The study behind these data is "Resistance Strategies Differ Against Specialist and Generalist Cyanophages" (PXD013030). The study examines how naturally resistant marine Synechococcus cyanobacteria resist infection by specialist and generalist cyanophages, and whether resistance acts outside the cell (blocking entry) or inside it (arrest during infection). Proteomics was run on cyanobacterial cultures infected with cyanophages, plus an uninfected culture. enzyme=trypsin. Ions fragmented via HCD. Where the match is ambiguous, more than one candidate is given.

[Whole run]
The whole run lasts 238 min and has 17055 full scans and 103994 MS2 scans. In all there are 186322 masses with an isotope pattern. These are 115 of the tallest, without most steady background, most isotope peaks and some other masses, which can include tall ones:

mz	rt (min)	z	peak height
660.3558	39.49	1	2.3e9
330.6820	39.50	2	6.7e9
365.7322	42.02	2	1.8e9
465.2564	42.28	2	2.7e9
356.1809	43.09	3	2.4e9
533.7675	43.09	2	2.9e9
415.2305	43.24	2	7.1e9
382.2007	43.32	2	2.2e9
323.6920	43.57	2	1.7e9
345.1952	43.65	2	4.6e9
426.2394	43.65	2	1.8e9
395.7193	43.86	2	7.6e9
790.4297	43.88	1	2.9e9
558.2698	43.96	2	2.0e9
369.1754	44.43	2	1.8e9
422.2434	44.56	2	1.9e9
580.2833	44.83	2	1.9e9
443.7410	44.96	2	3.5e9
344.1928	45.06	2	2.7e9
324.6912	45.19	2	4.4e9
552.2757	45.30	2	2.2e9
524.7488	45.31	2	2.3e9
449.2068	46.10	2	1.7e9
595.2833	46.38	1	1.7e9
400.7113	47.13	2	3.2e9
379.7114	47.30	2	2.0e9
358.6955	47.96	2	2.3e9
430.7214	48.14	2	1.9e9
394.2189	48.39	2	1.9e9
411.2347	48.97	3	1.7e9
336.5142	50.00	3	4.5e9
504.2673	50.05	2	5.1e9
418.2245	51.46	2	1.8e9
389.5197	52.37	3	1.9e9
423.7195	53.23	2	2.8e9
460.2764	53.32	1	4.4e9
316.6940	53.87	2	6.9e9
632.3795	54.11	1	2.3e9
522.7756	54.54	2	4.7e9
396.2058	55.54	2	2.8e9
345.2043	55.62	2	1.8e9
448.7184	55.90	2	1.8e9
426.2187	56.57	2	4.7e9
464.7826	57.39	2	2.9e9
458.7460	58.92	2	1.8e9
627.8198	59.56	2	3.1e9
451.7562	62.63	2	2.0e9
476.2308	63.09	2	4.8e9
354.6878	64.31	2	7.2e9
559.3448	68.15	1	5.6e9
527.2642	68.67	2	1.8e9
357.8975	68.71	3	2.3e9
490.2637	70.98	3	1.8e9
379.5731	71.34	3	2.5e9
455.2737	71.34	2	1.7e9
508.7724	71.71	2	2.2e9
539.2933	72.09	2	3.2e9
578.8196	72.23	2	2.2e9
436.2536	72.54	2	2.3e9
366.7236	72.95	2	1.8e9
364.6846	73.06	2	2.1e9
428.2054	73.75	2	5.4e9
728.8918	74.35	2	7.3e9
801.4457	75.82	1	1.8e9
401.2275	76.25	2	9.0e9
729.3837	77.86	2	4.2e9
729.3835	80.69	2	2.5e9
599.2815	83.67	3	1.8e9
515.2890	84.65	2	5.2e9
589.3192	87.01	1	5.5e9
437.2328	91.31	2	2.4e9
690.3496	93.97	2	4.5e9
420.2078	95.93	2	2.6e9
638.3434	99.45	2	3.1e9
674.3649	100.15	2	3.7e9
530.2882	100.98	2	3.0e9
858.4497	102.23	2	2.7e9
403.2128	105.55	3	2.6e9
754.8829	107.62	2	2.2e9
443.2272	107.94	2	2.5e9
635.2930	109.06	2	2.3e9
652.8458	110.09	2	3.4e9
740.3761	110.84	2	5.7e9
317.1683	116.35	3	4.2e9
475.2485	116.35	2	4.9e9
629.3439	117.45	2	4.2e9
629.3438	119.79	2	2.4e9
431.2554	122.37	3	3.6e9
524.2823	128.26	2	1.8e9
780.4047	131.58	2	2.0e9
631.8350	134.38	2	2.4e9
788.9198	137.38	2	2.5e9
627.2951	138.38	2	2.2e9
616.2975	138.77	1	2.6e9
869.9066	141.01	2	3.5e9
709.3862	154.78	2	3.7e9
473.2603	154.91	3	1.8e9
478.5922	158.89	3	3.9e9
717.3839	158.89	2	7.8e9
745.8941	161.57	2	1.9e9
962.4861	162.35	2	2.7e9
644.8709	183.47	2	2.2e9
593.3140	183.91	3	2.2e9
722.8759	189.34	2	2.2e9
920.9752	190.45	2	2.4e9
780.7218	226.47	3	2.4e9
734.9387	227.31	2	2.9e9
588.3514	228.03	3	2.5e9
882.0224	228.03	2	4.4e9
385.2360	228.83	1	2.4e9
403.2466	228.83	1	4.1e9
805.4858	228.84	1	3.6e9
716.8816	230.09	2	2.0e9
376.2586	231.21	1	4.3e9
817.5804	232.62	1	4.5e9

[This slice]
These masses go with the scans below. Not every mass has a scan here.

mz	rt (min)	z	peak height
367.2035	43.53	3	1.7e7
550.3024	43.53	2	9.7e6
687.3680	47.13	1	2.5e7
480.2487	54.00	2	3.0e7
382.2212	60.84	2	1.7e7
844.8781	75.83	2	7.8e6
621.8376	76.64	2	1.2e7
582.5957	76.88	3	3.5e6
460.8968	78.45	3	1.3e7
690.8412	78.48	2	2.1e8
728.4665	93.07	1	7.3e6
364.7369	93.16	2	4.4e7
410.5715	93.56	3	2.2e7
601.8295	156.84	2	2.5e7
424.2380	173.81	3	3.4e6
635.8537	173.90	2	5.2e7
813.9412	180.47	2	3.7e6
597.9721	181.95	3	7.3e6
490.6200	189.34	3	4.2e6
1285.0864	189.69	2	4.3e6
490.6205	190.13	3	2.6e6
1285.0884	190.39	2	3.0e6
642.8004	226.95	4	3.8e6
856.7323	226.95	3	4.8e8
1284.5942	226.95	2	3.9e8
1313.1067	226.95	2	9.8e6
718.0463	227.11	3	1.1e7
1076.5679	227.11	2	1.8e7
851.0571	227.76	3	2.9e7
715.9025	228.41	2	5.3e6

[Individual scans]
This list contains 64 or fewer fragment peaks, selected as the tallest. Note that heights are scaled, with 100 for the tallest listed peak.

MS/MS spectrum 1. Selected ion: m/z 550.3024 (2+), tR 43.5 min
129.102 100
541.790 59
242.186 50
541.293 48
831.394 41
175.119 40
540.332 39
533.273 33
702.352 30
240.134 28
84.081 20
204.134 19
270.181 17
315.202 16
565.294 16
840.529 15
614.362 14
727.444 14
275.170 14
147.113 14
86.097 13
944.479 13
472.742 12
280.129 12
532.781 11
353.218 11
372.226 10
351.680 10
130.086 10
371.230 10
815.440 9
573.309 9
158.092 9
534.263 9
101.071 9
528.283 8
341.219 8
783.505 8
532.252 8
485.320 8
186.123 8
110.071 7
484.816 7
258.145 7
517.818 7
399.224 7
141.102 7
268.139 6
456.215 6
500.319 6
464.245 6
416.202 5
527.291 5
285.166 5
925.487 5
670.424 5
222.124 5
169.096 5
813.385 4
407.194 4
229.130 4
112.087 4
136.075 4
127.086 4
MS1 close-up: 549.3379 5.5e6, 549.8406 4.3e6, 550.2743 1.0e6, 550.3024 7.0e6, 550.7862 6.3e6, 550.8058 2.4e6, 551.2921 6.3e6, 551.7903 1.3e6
Peak identities:
ion	m/z
y1	175.119
y5	573.309
y6	702.352
y6++	351.680
y7	815.440
b2	285.166
b4	527.291
b8	925.487
y1-NH3	158.092
y2-NH3	229.130
b2-NH3	268.139
a1	101.071
p-H2O++	541.293
p-NH3++	541.790
L/I immonium	86.097
R-NH3 immonium	112.087
Potential peptides:
1. QRLEAQQAR - high, 99%

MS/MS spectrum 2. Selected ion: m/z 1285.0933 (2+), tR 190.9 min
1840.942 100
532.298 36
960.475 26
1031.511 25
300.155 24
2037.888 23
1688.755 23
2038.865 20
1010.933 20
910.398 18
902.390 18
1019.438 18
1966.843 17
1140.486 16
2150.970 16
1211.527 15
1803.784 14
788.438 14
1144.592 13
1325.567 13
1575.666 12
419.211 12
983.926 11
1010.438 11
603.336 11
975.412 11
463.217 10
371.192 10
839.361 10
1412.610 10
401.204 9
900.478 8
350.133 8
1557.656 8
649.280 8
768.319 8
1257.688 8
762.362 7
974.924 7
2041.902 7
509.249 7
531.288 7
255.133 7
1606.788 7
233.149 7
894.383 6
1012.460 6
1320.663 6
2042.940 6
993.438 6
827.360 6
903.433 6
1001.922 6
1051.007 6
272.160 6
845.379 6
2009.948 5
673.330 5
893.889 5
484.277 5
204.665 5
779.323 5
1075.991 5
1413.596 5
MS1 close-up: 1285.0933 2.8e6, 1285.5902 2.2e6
Peak identities:
ion	m/z
y2	233.149
y4	419.211
y5	532.298
y6	603.336
b5	509.249
b8	768.319
b9	839.361
b10	910.398
b12	1140.486
b13	1211.527
b14	1325.567
b15	1412.610
b16	1575.666
b17	1688.755
b18	1803.784
b18++	902.390
b19	1966.843
b19++	983.926
b20	2037.888
b20++	1019.438
b21	2150.970
b21++	1075.991
y4-H2O	401.204
y20-H2O	2042.940
b11-H2O	993.438
b16-H2O	1557.656
b16-H2O++	779.323
b18-NH3++	893.889
b19-H2O++	974.924
b19-NH3++	975.412
b20-H2O++	1010.438
b20-NH3++	1010.933
int(AIN[+0.9840])	300.155
int(DYA)	350.133
int(AIN[+0.9840]A)	371.192
int(IDYA)	463.217
b18-NH3++ isotope	894.383
Potential peptides:
1. SNHGLSGDAATEANSYIDYAIN[+0.9840]ALT - fairly high, 95%

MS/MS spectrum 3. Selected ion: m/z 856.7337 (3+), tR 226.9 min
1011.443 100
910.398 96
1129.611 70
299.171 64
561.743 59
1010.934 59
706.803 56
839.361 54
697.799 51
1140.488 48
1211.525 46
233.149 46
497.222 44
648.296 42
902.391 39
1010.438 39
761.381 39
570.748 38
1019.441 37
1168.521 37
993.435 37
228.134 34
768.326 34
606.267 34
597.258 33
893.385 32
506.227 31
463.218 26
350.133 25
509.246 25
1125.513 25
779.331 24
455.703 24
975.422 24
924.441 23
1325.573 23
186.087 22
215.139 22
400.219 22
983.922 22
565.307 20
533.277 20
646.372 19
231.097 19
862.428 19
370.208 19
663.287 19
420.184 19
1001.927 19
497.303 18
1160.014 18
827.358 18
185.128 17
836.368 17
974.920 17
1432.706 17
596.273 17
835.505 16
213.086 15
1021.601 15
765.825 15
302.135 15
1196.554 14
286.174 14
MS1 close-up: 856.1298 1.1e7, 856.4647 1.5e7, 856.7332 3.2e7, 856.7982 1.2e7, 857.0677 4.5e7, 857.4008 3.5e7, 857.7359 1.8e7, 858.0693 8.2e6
Relative to scan 2, the neutral mass is about 0.99 Da lighter. Recurring here: that scan's b10, b12, b13, b14, b18++, b19++, b20++ and y2.
Peak identities:
ion	m/z
y2	233.149
b5	509.246
b6	596.273
b8	768.326
b9	839.361
b9++	420.184
b10	910.398
b10++	455.703
b11	1011.443
b11++	506.227
b12	1140.488
b12++	570.748
b13	1211.525
b13++	606.267
b14	1325.573
b14++	663.287
b15++	706.803
b18++	902.391
b19++	983.922
b20++	1019.441
b23++	1168.521
y2-H2O	215.139
y3-H2O	286.174
y4-H2O	400.219
y8-H2O	862.428
b11-H2O	993.435
b11-H2O++	497.222
b12-H2O++	561.743
b13-H2O++	597.258
b15-H2O++	697.799
b16-H2O++	779.331
b17-NH3++	836.368
b19-H2O++	974.920
b20-H2O++	1010.438
b20-NH3++	1010.934
b23-NH3++	1160.014
int(AI)	185.128
int(AN)	186.087
int(TE-H2O)	213.086
int(IN)	228.134
int(TE)	231.097
int(AIN)	299.171
int(ATE)	302.135
int(DYA)	350.133
int(AINA)	370.208
int(IDYA)	463.218
b19-H2O++ isotope	975.422
Potential peptides:
1. SNHGLSGDAATEANSYIDYAINALT - high, 99%
Probable co-eluting peptide: AALQLPGIAWISSEPDATVLTDVAK [z=3] - b5 497.303, y6 646.372, b9 835.505, y11 1129.611, y14 1432.706

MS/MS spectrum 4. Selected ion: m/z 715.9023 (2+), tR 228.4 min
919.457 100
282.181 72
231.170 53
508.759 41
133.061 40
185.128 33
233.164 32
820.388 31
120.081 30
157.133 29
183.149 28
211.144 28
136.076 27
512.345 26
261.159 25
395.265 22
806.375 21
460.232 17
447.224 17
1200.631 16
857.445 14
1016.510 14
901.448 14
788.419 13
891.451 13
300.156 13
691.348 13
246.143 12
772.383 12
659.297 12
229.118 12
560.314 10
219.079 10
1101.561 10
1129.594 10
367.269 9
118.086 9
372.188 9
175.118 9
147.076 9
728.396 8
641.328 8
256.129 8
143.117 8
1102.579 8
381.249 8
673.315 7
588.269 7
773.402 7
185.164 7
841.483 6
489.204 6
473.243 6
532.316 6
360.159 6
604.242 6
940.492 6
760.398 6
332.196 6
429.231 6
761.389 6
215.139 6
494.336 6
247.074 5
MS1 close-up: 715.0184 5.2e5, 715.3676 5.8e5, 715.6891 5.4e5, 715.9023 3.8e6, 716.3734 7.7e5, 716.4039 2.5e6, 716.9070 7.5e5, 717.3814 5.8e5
Peak identities:
ion	m/z
y1	118.086
y2	231.170
y5	512.345
b2	261.159
b3	332.196
b4	447.224
b6	691.348
b7	820.388
b8	919.457
b9	1016.510
b10	1129.594
b11	1200.631
b8-H2O	901.448
a2	233.164
int(PIA)	282.181
int(LAD)	300.156
int(DLM)	360.159
int(VPIA)	381.249
int(PIAI)	395.265
int(LMEV)	473.243
int(DLME)	489.204
F immonium	120.081
Potential peptides:
1. FLADLMEVPIAIV - high, 99%

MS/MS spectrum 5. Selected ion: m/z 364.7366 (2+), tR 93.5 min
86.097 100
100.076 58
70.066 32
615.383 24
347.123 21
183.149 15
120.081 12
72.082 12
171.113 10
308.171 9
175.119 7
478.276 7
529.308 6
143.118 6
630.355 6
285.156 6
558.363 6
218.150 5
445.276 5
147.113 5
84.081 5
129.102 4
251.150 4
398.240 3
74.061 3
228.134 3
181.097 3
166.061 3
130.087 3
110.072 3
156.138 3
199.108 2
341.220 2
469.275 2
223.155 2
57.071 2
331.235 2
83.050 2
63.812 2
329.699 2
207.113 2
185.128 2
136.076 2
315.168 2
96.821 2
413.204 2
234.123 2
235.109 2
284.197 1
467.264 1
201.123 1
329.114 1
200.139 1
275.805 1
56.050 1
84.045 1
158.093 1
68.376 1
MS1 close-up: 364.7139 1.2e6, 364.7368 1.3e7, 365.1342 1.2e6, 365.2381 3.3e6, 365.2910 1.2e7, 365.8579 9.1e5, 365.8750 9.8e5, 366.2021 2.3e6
Peak identities:
ion	m/z
y1	147.113
y2	218.150
y3	331.235
y4	445.276
y5	558.363
y6	615.383
b2	171.113
b3	284.197
b4	398.240
y1-H2O	129.102
y1-NH3	130.087
y2-H2O	200.139
y2-NH3	201.123
a2	143.118
int(GIN)	285.156
int(INL)	341.220
K-NH3 immonium	84.081
L/I immonium	86.097
Potential peptides:
1. LGINLAK - high, 99%

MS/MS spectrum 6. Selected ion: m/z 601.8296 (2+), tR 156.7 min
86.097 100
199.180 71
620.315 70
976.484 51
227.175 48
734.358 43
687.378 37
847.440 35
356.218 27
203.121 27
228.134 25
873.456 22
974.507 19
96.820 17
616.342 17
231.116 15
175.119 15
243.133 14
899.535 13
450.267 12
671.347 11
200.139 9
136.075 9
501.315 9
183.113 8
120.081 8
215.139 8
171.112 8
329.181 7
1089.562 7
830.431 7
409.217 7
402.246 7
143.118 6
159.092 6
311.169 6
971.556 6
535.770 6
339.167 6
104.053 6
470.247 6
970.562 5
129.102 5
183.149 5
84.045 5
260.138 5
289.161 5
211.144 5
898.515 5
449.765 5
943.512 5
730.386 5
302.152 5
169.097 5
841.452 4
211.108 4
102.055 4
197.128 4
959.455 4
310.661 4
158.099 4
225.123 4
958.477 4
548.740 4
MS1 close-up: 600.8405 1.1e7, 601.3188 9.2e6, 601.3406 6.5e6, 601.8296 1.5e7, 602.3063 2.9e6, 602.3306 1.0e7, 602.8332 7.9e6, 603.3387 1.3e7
Peak identities:
ion	m/z
y1	175.119
y3	409.217
y5	620.315
y5++	310.661
y6	734.358
y7	847.440
y8	976.484
y9	1089.562
b2	227.175
b3	356.218
y8-H2O	958.477
y8-NH3	959.455
a2	199.180
int(LN-CO)	200.139
int(LE-CO)	215.139
int(LE-H2O)	225.123
int(LN)	228.134
int(LE)	243.133
E-H2O immonium	84.045
L/I immonium	86.097
E immonium	102.055
F immonium	120.081
Potential peptides:
1. LLELNPNSFR - high, 99%

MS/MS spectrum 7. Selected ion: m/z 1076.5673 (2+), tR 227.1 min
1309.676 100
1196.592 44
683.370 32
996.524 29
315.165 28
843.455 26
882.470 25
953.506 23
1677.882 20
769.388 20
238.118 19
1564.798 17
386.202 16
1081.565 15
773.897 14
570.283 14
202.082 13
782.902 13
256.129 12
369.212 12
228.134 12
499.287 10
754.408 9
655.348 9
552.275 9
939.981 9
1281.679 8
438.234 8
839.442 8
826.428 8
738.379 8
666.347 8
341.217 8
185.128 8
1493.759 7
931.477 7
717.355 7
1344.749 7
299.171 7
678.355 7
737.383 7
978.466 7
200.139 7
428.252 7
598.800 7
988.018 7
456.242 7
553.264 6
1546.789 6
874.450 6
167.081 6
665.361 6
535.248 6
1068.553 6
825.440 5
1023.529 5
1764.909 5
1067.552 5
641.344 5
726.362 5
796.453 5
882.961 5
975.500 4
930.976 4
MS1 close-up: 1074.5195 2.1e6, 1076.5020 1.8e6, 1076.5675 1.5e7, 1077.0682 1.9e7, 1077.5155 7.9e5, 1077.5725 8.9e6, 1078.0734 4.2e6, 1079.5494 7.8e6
Peak identities:
ion	m/z
y9	843.455
b6	769.388
b7	882.470
b8	953.506
b9	1081.565
b10	1196.592
b10++	598.800
b11	1309.676
b11++	655.348
b13	1493.759
b14	1564.798
b14++	782.902
b15	1677.882
b15++	839.442
b16	1764.909
b16++	882.961
b17++	939.981
b18++	996.524
y9-H2O	825.440
y9-NH3	826.428
b13-H2O++	738.379
b14-H2O	1546.789
b14-H2O++	773.897
b16-NH3++	874.450
b17-H2O++	930.976
b17-NH3++	931.477
b18-NH3++	988.018
b19-NH3++	1023.529
a11	1281.679
p-H2O++	1067.552
int(LA)	185.128
int(NL-CO)	200.139
int(SN)	202.082
int(NL)	228.134
int(PSA-H2O)	238.118
int(PSA)	256.129
int(NLA)	299.171
int(LSN)	315.165
int(LPSA)	369.212
int(ALSN)	386.202
int(LSNL)	428.252
int(PSALS)	456.242
int(PSALSN)	570.283
Potential peptides:
1. LEEFLHLAQDLPSALSNLAA - high, 99%

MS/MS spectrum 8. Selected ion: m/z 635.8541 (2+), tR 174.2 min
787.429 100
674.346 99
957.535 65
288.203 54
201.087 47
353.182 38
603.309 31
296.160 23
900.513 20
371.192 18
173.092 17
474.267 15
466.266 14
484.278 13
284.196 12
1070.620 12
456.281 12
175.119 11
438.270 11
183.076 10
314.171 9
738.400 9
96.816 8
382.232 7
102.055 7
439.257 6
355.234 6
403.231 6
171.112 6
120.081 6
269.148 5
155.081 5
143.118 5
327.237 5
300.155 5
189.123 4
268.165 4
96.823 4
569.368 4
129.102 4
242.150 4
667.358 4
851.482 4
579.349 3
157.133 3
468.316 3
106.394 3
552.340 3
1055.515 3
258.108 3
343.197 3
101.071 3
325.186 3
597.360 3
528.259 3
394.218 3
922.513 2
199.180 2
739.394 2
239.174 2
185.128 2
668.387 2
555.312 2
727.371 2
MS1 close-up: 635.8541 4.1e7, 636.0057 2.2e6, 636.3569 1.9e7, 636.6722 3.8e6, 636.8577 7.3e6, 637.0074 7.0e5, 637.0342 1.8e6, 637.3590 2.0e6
Peak identities:
ion	m/z
y1	175.119
y2	288.203
y3	403.231
y4	474.267
y5	603.309
y6	674.346
y7	787.429
y7++	394.218
y8	900.513
y9	957.535
y10	1070.620
b2	201.087
b3	314.171
b4	371.192
b5	484.278
b6	597.360
b2-H2O	183.076
b3-H2O	296.160
b4-H2O	353.182
b5-H2O	466.266
b6-H2O	579.349
a1	102.055
a2	173.092
a4	343.197
a5	456.281
a6	569.368
int(LG-CO)	143.118
int(AL-CO)	157.133
int(LG)	171.112
int(AL)	185.128
int(ALG)	242.150
int(LGL)	284.196
int(ADL)	300.155
int(ALGL)	355.234
Potential peptides:
1. EALGLLAEADLR - high, 99%

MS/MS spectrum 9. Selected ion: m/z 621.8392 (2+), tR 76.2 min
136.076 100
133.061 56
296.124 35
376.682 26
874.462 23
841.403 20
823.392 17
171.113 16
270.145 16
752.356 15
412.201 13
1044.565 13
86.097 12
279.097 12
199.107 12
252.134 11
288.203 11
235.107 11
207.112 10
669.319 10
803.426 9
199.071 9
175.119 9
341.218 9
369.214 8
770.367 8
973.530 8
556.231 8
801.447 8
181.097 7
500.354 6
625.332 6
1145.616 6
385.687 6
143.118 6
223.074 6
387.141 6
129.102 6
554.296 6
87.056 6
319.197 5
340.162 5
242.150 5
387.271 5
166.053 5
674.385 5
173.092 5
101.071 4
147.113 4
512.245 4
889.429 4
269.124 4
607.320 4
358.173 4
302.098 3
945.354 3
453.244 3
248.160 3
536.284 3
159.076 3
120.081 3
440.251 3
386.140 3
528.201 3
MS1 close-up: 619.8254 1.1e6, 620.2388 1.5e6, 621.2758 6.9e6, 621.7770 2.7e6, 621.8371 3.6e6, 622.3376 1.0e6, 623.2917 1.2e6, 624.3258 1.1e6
Peak identities:
ion	m/z
y1	147.113
y2	248.160
y3	319.197
y7	674.385
y8	803.426
y9	874.462
y10	973.530
y11	1044.565
y12	1145.616
b2	199.107
b3	270.145
b4	369.214
b5	440.251
y1-H2O	129.102
b2-H2O	181.097
b3-H2O	252.134
a2	171.113
a3	242.150
a4	341.218
N immonium	87.056
Potential peptides:
1. PTAVAEANAVATK - high, 99%

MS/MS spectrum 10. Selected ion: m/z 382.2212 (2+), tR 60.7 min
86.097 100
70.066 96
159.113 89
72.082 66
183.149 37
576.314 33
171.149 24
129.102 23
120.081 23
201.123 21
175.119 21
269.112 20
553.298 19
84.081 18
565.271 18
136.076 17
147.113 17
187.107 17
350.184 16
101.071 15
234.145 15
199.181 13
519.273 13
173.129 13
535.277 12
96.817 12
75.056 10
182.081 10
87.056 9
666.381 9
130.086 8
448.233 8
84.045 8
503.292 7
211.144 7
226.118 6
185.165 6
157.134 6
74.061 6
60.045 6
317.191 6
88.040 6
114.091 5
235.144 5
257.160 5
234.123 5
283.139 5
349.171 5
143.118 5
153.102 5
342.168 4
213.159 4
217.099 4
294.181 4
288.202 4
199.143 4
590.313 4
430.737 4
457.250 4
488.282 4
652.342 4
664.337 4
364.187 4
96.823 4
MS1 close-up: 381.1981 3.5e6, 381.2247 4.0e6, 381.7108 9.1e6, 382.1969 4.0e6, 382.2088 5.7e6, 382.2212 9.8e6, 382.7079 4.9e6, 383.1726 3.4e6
Peak identities:
ion	m/z
y1	147.113
y2	234.145
y5	553.298
y6	666.381
b2	211.144
y1-H2O	129.102
y1-NH3	130.086
a2	183.149
int(VS-CO)	159.113
int(VS)	187.107
S immonium	60.045
P immonium	70.066
V immonium	72.082
K-NH3 immonium	84.081
L/I immonium	86.097
Y immonium	136.076
Potential peptides:
1. PLGYVSK - very low, 30%

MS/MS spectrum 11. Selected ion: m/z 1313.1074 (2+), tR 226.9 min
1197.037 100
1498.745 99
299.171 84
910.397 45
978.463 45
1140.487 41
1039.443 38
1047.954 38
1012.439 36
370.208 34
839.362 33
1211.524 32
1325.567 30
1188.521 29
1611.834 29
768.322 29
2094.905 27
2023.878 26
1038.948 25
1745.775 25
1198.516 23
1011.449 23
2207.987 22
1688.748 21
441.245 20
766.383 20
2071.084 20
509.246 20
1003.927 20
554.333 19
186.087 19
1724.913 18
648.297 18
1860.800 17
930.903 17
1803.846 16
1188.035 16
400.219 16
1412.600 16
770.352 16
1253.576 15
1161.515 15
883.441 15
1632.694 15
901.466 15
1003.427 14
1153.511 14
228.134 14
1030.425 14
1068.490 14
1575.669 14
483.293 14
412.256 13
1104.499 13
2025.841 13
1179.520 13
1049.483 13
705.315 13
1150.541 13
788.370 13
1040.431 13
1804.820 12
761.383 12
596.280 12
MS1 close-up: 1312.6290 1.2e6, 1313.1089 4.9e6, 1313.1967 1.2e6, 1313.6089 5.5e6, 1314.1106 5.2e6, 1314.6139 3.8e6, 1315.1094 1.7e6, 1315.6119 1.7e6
Against scan 3, this peptide measures about 57.02 Da heavier. Recurring here: scan 3's b6, b8, b9, b10, b11, b12, b13 and b14. Moved by the same mass, divided by the ion's charge: scan 3's b18++ to 930.903, b19++ to 1012.439, b20++ to 1047.954, b23++ to 1197.037.
Peak identities:
ion	m/z
b5	509.246
b6	596.280
b8	768.322
b9	839.362
b10	910.397
b11	1011.449
b12	1140.487
b13	1211.524
b14	1325.567
b15	1412.600
b16	1575.669
b17	1688.748
b18	1860.800
b18++	930.903
b19	2023.878
b19++	1012.439
b20	2094.905
b20++	1047.954
b21	2207.987
b21++	1104.499
b22++	1161.515
b23++	1197.037
b24++	1253.576
y4-H2O	400.219
b19-H2O++	1003.427
b19-NH3++	1003.927
b20-H2O++	1038.948
b20-NH3++	1039.443
b23-H2O++	1188.035
b23-NH3++	1188.521
int(AN)	186.087
int(IN)	228.134
int(AIN)	299.171
int(AINA)	370.208
int(INAL)	412.256
Potential peptides:
1. SNHGLSGDAATEANSYID[+57.0215]YAINALT - medium, 70%

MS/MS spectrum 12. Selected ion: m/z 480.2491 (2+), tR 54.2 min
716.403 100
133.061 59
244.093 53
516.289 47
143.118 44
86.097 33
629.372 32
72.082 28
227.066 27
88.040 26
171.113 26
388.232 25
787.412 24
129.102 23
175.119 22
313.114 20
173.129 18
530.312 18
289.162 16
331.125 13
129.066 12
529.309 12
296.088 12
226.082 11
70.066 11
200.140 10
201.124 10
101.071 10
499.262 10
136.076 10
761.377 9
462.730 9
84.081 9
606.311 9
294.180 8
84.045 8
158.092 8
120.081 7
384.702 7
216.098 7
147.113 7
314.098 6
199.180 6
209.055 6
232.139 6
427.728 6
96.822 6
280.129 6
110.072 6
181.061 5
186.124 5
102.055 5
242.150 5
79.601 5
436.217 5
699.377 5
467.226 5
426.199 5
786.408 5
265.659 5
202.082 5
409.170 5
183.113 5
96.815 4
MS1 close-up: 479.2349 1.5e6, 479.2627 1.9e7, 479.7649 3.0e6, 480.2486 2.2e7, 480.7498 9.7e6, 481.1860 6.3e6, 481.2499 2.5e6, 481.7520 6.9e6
Peak identities:
ion	m/z
y1	175.119
y2	289.162
y3	388.232
y4	516.289
y5	629.372
y6	716.403
b2	244.093
b3	331.125
y1-NH3	158.092
y4-NH3	499.262
y6-NH3	699.377
b2-H2O	226.082
b2-NH3	227.066
b3-H2O	313.114
b3-NH3	314.098
b4-H2O	426.199
a1	88.040
a2	216.098
int(SL-CO)	173.129
int(SL-H2O)	183.113
int(SL)	201.124
int(LQ)	242.150
V immonium	72.082
Q-NH3 immonium	84.045
L/I immonium	86.097
Q immonium	101.071
Potential peptides:
1. DQSLQVNR - high, 99%

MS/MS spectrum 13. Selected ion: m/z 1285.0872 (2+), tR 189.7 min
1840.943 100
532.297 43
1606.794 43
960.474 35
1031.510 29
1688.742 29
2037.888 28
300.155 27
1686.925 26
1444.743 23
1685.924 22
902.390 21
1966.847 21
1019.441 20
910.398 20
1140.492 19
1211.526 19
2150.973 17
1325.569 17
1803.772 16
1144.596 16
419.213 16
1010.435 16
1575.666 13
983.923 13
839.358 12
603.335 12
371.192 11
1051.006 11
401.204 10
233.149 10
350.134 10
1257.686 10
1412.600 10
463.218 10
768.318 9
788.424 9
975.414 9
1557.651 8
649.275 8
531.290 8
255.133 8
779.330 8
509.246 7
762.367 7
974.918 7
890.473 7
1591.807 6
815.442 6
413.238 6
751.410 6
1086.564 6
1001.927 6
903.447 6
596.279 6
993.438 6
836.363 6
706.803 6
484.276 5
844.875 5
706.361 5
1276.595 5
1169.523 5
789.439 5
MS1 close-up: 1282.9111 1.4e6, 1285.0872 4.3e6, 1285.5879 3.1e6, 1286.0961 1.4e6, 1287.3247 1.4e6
Same precursor as scan 2. Recurring here: scan 2's b19++, b20, b20++, b21, y2, y4, y5 and y6.
Peak identities:
ion	m/z
y2	233.149
y4	419.213
y5	532.297
y6	603.335
b5	509.246
b6	596.279
b8	768.318
b9	839.358
b10	910.398
b12	1140.492
b13	1211.526
b14	1325.569
b15	1412.600
b15++	706.803
b16	1575.666
b17	1688.742
b17++	844.875
b18	1803.772
b18++	902.390
b19	1966.847
b19++	983.923
b20	2037.888
b20++	1019.441
b21	2150.973
y4-H2O	401.204
b11-H2O	993.438
b16-H2O	1557.651
b16-H2O++	779.330
b17-NH3++	836.363
b19-H2O++	974.918
b19-NH3++	975.414
b20-H2O++	1010.435
int(AIN[+0.9840])	300.155
int(DYA)	350.134
int(AIN[+0.9840]A)	371.192
int(IN[+0.9840]AL)	413.238
int(IDYA)	463.218
Potential peptides:
1. SNHGLSGDAATEANSYIDYAIN[+0.9840]ALT - fairly high, 95%

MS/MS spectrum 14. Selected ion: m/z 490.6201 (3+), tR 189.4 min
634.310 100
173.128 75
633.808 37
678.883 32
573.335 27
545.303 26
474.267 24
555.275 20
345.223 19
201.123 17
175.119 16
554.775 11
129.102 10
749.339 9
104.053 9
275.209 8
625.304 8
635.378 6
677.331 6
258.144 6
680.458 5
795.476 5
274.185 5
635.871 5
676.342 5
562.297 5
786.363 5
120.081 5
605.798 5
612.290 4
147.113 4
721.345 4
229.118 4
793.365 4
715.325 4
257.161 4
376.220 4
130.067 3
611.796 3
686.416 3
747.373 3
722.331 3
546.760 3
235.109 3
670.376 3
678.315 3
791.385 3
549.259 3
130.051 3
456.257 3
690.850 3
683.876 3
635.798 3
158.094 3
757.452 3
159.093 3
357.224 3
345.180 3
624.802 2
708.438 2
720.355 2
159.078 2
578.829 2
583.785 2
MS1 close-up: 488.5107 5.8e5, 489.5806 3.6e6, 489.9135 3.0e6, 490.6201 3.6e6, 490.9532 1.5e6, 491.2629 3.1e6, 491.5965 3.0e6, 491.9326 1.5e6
Peak identities:
ion	m/z
y1	147.113
y3	376.220
y4	562.297
y5	677.331
y9++	578.829
y10++	635.378
y11++	678.883
b2	201.123
b6	680.458
y1-H2O	129.102
y2-H2O	257.161
y2-NH3	258.144
y11-NH3++	670.376
a2	173.128
int(SLR)	357.224
W immonium	159.093
Potential peptides:
1. LSLRPLLDWTQK - high, 99%
Probable co-eluting peptide: LDDGSLNAIVEAVR [z=3] - y1 175.119, b2 229.118, y2 274.185, y3 345.223, y4 474.267, y5 573.335, y6 686.416, b7 715.325, y7 757.452, b8 786.363

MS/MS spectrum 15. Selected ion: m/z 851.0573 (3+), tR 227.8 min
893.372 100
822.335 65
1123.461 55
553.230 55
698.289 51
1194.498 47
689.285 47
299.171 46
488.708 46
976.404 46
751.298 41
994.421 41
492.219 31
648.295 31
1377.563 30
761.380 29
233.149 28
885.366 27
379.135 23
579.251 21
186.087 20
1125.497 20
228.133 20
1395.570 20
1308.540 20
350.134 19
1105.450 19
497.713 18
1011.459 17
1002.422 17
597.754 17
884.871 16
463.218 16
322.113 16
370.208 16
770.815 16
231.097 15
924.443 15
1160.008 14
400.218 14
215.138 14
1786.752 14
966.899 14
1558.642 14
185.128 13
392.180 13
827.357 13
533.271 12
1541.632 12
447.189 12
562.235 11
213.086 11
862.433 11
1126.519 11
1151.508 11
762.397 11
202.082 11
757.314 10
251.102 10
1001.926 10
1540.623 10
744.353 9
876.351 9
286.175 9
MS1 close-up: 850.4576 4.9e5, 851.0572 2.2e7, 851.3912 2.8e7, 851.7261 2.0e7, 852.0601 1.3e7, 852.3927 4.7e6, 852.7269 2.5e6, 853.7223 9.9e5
Peak identities: none
Potential peptides: unassigned

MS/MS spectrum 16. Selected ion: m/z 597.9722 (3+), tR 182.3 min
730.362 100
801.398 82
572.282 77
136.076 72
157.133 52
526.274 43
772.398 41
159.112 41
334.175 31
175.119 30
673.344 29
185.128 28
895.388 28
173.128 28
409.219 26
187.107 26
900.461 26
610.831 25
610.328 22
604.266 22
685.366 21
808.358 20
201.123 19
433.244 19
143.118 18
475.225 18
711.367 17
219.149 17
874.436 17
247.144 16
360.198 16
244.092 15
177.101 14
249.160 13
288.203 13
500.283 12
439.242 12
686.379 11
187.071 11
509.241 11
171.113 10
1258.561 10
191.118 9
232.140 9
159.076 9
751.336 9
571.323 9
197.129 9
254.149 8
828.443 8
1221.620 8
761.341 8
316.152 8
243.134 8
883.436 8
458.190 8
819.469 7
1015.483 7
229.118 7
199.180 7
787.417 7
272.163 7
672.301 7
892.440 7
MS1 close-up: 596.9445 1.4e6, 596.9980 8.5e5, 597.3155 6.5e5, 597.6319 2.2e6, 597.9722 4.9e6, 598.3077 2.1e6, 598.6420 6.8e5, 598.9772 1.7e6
Peak identities:
ion	m/z
y1	175.119
y3	409.219
y4	572.282
y5	685.366
y6	772.398
y7	900.461
y8	1015.483
y11	1258.561
b2	187.107
b3	334.175
b4	433.244
y7-NH3	883.436
b6-H2O	571.323
a2	159.112
int(GDA)	244.092
Y immonium	136.076
Potential peptides:
1. SVFVVGDADQSIYSFR with an M+2 precursor - fairly high, 90%

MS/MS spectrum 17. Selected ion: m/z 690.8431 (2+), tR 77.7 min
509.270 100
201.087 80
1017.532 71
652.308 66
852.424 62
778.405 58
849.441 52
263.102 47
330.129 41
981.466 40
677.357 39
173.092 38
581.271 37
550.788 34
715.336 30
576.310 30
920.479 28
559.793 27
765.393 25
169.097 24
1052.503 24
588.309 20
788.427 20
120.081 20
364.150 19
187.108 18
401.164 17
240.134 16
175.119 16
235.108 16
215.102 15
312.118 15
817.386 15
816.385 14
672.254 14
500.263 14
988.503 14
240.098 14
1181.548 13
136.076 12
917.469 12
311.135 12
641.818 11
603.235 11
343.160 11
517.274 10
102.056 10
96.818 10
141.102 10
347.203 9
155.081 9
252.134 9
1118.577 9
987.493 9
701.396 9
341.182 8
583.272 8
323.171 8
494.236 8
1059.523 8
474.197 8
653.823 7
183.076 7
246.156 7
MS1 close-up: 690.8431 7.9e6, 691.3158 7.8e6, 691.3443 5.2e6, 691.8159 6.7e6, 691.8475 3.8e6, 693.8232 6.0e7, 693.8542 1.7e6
Peak identities:
ion	m/z
y1	175.119
y2	246.156
y3	347.203
y6	576.310
y7	677.357
y8	778.405
y9	849.441
y10	920.479
y11	1017.532
y11++	509.270
y12	1118.577
y12++	559.793
b2	263.102
b3	364.150
y11-H2O++	500.263
y12-H2O++	550.788
a2	235.108
int(PA-CO)	141.102
int(AT-H2O)	155.081
int(PA)	169.097
int(AT)	173.092
int(PAA)	240.134
int(TPAA)	341.182
F immonium	120.081
Potential peptides:
1. FDTPAATTGATTAR - high, 99%
Probable co-eluting peptide: AEEAESLASM[+15.9949]TAR [z=2] - b2 201.087, b3 330.129, b4 401.164, y4 494.236, y5 581.271, y6 652.308, y7 765.393, y8 852.424, y9 981.466, y10 1052.503, y11 1181.548

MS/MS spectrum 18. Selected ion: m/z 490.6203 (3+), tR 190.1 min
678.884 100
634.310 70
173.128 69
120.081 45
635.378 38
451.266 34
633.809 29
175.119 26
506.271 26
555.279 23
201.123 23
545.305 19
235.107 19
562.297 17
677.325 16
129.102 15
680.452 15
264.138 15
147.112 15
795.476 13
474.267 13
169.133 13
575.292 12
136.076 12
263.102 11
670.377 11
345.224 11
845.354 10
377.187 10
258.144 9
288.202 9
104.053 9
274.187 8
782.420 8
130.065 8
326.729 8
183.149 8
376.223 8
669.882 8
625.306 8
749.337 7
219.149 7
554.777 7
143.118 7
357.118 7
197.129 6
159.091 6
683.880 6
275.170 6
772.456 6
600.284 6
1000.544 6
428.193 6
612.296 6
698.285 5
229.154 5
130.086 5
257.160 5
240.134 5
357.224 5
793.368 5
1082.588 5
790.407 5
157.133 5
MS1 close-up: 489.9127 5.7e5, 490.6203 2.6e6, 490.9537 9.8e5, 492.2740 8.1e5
Same precursor as scan 14. Shared peaks include scan 14's b2, y1, y3, y4, y5 and y11++.
Peak identities:
ion	m/z
y1	147.112
y2	275.170
y3	376.223
y4	562.297
y5	677.325
y6	790.407
y8	1000.544
y11++	678.884
b2	201.123
y1-H2O	129.102
y1-NH3	130.086
y2-H2O	257.160
y2-NH3	258.144
y11-H2O++	669.882
y11-NH3++	670.377
a2	173.128
int(SLR)	357.224
W immonium	159.091
Potential peptides:
1. LSLRPLLDWTQK - high, 99%

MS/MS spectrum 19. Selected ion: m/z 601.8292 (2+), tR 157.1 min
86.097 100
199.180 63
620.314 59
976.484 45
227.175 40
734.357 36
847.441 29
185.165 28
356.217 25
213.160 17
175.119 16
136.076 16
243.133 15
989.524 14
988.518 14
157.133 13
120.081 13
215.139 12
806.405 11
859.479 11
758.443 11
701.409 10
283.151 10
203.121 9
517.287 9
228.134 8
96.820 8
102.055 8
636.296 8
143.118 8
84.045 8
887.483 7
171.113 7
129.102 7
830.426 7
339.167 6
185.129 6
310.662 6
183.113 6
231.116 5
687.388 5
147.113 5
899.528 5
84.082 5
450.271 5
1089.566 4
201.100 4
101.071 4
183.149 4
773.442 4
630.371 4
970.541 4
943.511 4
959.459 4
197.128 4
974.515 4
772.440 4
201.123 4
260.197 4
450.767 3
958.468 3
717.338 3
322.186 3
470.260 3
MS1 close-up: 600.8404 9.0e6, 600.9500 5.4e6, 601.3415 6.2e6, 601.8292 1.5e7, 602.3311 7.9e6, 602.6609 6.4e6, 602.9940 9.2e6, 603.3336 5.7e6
Same precursor as scan 6 and at about the same time. Recurring here: scan 6's b3, y1, y5, y5++, y6, y7, y8 and y9.
Peak identities:
ion	m/z
y1	175.119
y2	322.186
y5	620.314
y5++	310.662
y6	734.357
y7	847.441
y8	976.484
y9	1089.566
b2	227.175
b3	356.217
y6-NH3	717.338
y8-H2O	958.468
y8-NH3	959.459
a2	199.180
int(LE-CO)	215.139
int(LN)	228.134
int(LE)	243.133
int(LELN)	470.260
E-H2O immonium	84.045
L/I immonium	86.097
E immonium	102.055
F immonium	120.081
Potential peptides:
1. LLELNPNSFR - high, 99%
Probable co-eluting peptide: VLESAALGWVR [z=2] - b2 213.160, y4 517.287, y5 630.371, y6 701.409, y7 772.440, y8 859.479, y9 988.518

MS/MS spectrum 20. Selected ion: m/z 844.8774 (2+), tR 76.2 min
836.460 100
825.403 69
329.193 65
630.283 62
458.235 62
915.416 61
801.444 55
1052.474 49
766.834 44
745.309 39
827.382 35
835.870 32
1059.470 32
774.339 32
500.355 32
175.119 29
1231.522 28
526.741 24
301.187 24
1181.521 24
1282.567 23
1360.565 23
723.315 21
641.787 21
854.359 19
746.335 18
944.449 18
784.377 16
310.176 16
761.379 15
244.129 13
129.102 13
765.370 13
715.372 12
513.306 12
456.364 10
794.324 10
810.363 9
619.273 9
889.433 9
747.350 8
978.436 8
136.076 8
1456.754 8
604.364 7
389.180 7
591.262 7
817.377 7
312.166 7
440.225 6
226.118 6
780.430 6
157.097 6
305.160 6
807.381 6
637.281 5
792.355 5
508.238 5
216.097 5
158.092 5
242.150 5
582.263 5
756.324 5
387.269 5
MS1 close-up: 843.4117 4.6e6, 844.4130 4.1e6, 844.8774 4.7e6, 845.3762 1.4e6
Peak identities:
ion	m/z
y1	175.119
y3	329.193
y4	458.235
y6	630.283
y7	745.309
y9	915.416
y10	1052.474
y10++	526.741
y11	1181.521
y11++	591.262
y12	1282.567
y12++	641.787
y13++	723.315
y14++	766.834
b2	157.097
b3	244.129
b5	508.238
b6	637.281
b7	774.339
b9	944.449
b10	1059.470
b12	1231.522
b13	1360.565
y1-NH3	158.092
y3-NH3	312.166
y4-H2O	440.225
y11-H2O++	582.263
b3-H2O	226.118
b4-H2O	389.180
b6-H2O	619.273
b7-H2O	756.324
a2	129.102
p-H2O++	835.870
Y immonium	136.076
Potential peptides:
1. GVSYTEHAVDGDEPGR - high, 99%

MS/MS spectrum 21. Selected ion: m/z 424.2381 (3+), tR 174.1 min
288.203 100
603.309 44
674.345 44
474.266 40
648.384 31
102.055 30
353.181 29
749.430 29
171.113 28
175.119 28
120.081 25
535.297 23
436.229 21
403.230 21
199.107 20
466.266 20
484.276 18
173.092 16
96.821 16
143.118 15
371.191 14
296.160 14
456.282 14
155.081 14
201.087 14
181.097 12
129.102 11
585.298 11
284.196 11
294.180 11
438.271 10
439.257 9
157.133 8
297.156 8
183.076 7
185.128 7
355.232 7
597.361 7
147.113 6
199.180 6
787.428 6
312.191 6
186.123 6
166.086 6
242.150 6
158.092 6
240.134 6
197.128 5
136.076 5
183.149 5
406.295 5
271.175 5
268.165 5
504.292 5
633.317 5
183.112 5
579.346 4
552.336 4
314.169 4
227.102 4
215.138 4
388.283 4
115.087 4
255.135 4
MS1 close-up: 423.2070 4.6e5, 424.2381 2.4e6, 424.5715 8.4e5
The same neutral mass as scan 8, in a different charge state and at about the same time. Shared peaks include that scan's b6, y1, y2, y3, y4, y5, y6 and y7.
Peak identities:
ion	m/z
y1	175.119
y2	288.203
y3	403.230
y4	474.266
y5	603.309
y6	674.345
y7	787.428
b2	201.087
b3	314.169
b4	371.191
b5	484.276
b6	597.361
y1-NH3	158.092
y2-NH3	271.175
y5-H2O	585.298
b2-H2O	183.076
b3-H2O	296.160
b4-H2O	353.181
b5-H2O	466.266
b6-H2O	579.346
a1	102.055
a2	173.092
a5	456.282
int(LG-CO)	143.118
int(AL-CO)	157.133
int(LG)	171.113
int(AL)	185.128
int(ALG)	242.150
int(LGL)	284.196
int(ALGL)	355.232
Potential peptides:
1. EALGLLAEADLR - high, 99%

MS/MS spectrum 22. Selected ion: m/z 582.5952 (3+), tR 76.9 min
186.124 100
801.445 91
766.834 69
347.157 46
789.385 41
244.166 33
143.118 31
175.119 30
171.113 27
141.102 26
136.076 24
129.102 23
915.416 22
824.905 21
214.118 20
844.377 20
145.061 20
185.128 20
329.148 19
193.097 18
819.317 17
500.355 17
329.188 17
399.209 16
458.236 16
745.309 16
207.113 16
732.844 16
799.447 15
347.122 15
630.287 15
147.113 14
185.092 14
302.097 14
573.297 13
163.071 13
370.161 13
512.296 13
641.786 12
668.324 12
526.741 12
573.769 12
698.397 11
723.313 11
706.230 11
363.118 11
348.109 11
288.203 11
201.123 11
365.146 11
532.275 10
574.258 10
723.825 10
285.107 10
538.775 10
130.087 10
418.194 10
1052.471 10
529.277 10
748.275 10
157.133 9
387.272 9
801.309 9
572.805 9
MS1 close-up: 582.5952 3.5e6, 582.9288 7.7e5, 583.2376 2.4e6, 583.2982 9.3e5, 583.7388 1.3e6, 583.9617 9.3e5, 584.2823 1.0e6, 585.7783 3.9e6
Compared with scan 20, this peptide measures about 57.02 Da heavier. Recurring here: scan 20's y6, y7, y9, y10, y10++, y12++, y13++ and y14++. Moved by the same mass: scan 20's b2 to 214.118.
Peak identities:
ion	m/z
y1	175.119
y4	458.236
y6	630.287
y7	745.309
y8	844.377
y9	915.416
y10	1052.471
y10++	526.741
y12++	641.786
y13++	723.313
y14++	766.834
b2	214.118
a2	186.124
int(GDE)	302.097
Y immonium	136.076
Potential peptides:
1. [+57.0215]-GVSYTEHAVDGDEPGR - medium, 65%

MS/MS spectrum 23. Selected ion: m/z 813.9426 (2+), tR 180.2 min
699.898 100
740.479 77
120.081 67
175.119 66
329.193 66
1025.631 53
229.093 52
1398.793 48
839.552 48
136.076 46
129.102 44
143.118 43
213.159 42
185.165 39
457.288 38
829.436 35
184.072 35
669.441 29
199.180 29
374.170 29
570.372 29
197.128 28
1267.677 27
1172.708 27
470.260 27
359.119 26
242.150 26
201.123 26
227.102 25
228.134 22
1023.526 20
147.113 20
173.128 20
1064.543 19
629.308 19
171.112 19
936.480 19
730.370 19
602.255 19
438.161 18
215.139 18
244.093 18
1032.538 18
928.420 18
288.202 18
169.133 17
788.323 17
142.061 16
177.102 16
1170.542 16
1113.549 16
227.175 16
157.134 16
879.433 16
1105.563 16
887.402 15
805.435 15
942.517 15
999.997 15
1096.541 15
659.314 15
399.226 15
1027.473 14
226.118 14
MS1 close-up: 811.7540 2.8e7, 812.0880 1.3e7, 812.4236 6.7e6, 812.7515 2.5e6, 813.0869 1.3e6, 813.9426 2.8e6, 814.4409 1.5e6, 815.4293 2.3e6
Peak identities:
ion	m/z
y1	175.119
y3	329.193
y4	457.288
y5	570.372
y6	669.441
y7	740.479
y8	839.552
y9	1025.631
y10	1172.708
y12	1398.793
y12++	699.898
b2	229.093
b5	602.255
b7	887.402
b4-NH3	438.161
p-NH3++	805.435
int(VA-CO)	143.118
int(VA)	171.112
int(VI-CO)	185.165
int(VI)	213.159
int(PE)	227.102
int(PEF)	374.170
int(PEFWV)	659.314
F immonium	120.081
Potential peptides:
1. [+57.0215]-GNPEFWVAVIKPGR - medium, 70%

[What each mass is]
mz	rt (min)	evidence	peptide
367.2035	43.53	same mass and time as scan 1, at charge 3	QRLEAQQAR
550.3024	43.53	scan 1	QRLEAQQAR
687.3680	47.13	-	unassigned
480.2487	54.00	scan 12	DQSLQVNR
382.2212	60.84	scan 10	PLGYVSK (only a guess)
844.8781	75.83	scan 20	GVSYTEHAVDGDEPGR
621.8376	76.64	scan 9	PTAVAEANAVATK
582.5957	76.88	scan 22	[+57.0215]-GVSYTEHAVDGDEPGR (uncertain)
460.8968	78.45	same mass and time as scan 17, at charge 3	FDTPAATTGATTAR
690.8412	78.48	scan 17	FDTPAATTGATTAR
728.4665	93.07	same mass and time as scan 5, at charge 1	LGINLAK
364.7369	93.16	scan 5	LGINLAK
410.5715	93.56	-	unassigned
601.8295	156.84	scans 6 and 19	LLELNPNSFR
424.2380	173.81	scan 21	EALGLLAEADLR
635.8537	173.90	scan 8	EALGLLAEADLR
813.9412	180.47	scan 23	[+57.0215]-GNPEFWVAVIKPGR (uncertain)
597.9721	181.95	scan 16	SVFVVGDADQSIYSFR with an M+2 precursor
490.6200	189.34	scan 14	LSLRPLLDWTQK
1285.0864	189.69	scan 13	SNHGLSGDAATEANSYIDYAIN[+0.9840]ALT
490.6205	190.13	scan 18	LSLRPLLDWTQK
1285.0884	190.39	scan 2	SNHGLSGDAATEANSYIDYAIN[+0.9840]ALT
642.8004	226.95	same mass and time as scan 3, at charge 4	SNHGLSGDAATEANSYIDYAINALT
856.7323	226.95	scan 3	SNHGLSGDAATEANSYIDYAINALT
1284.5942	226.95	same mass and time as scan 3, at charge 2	SNHGLSGDAATEANSYIDYAINALT
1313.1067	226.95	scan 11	SNHGLSGDAATEANSYID[+57.0215]YAINALT (uncertain)
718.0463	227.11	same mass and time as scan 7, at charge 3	LEEFLHLAQDLPSALSNLAA
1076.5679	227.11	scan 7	LEEFLHLAQDLPSALSNLAA
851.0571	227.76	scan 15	unassigned
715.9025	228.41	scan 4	FLADLMEVPIAIV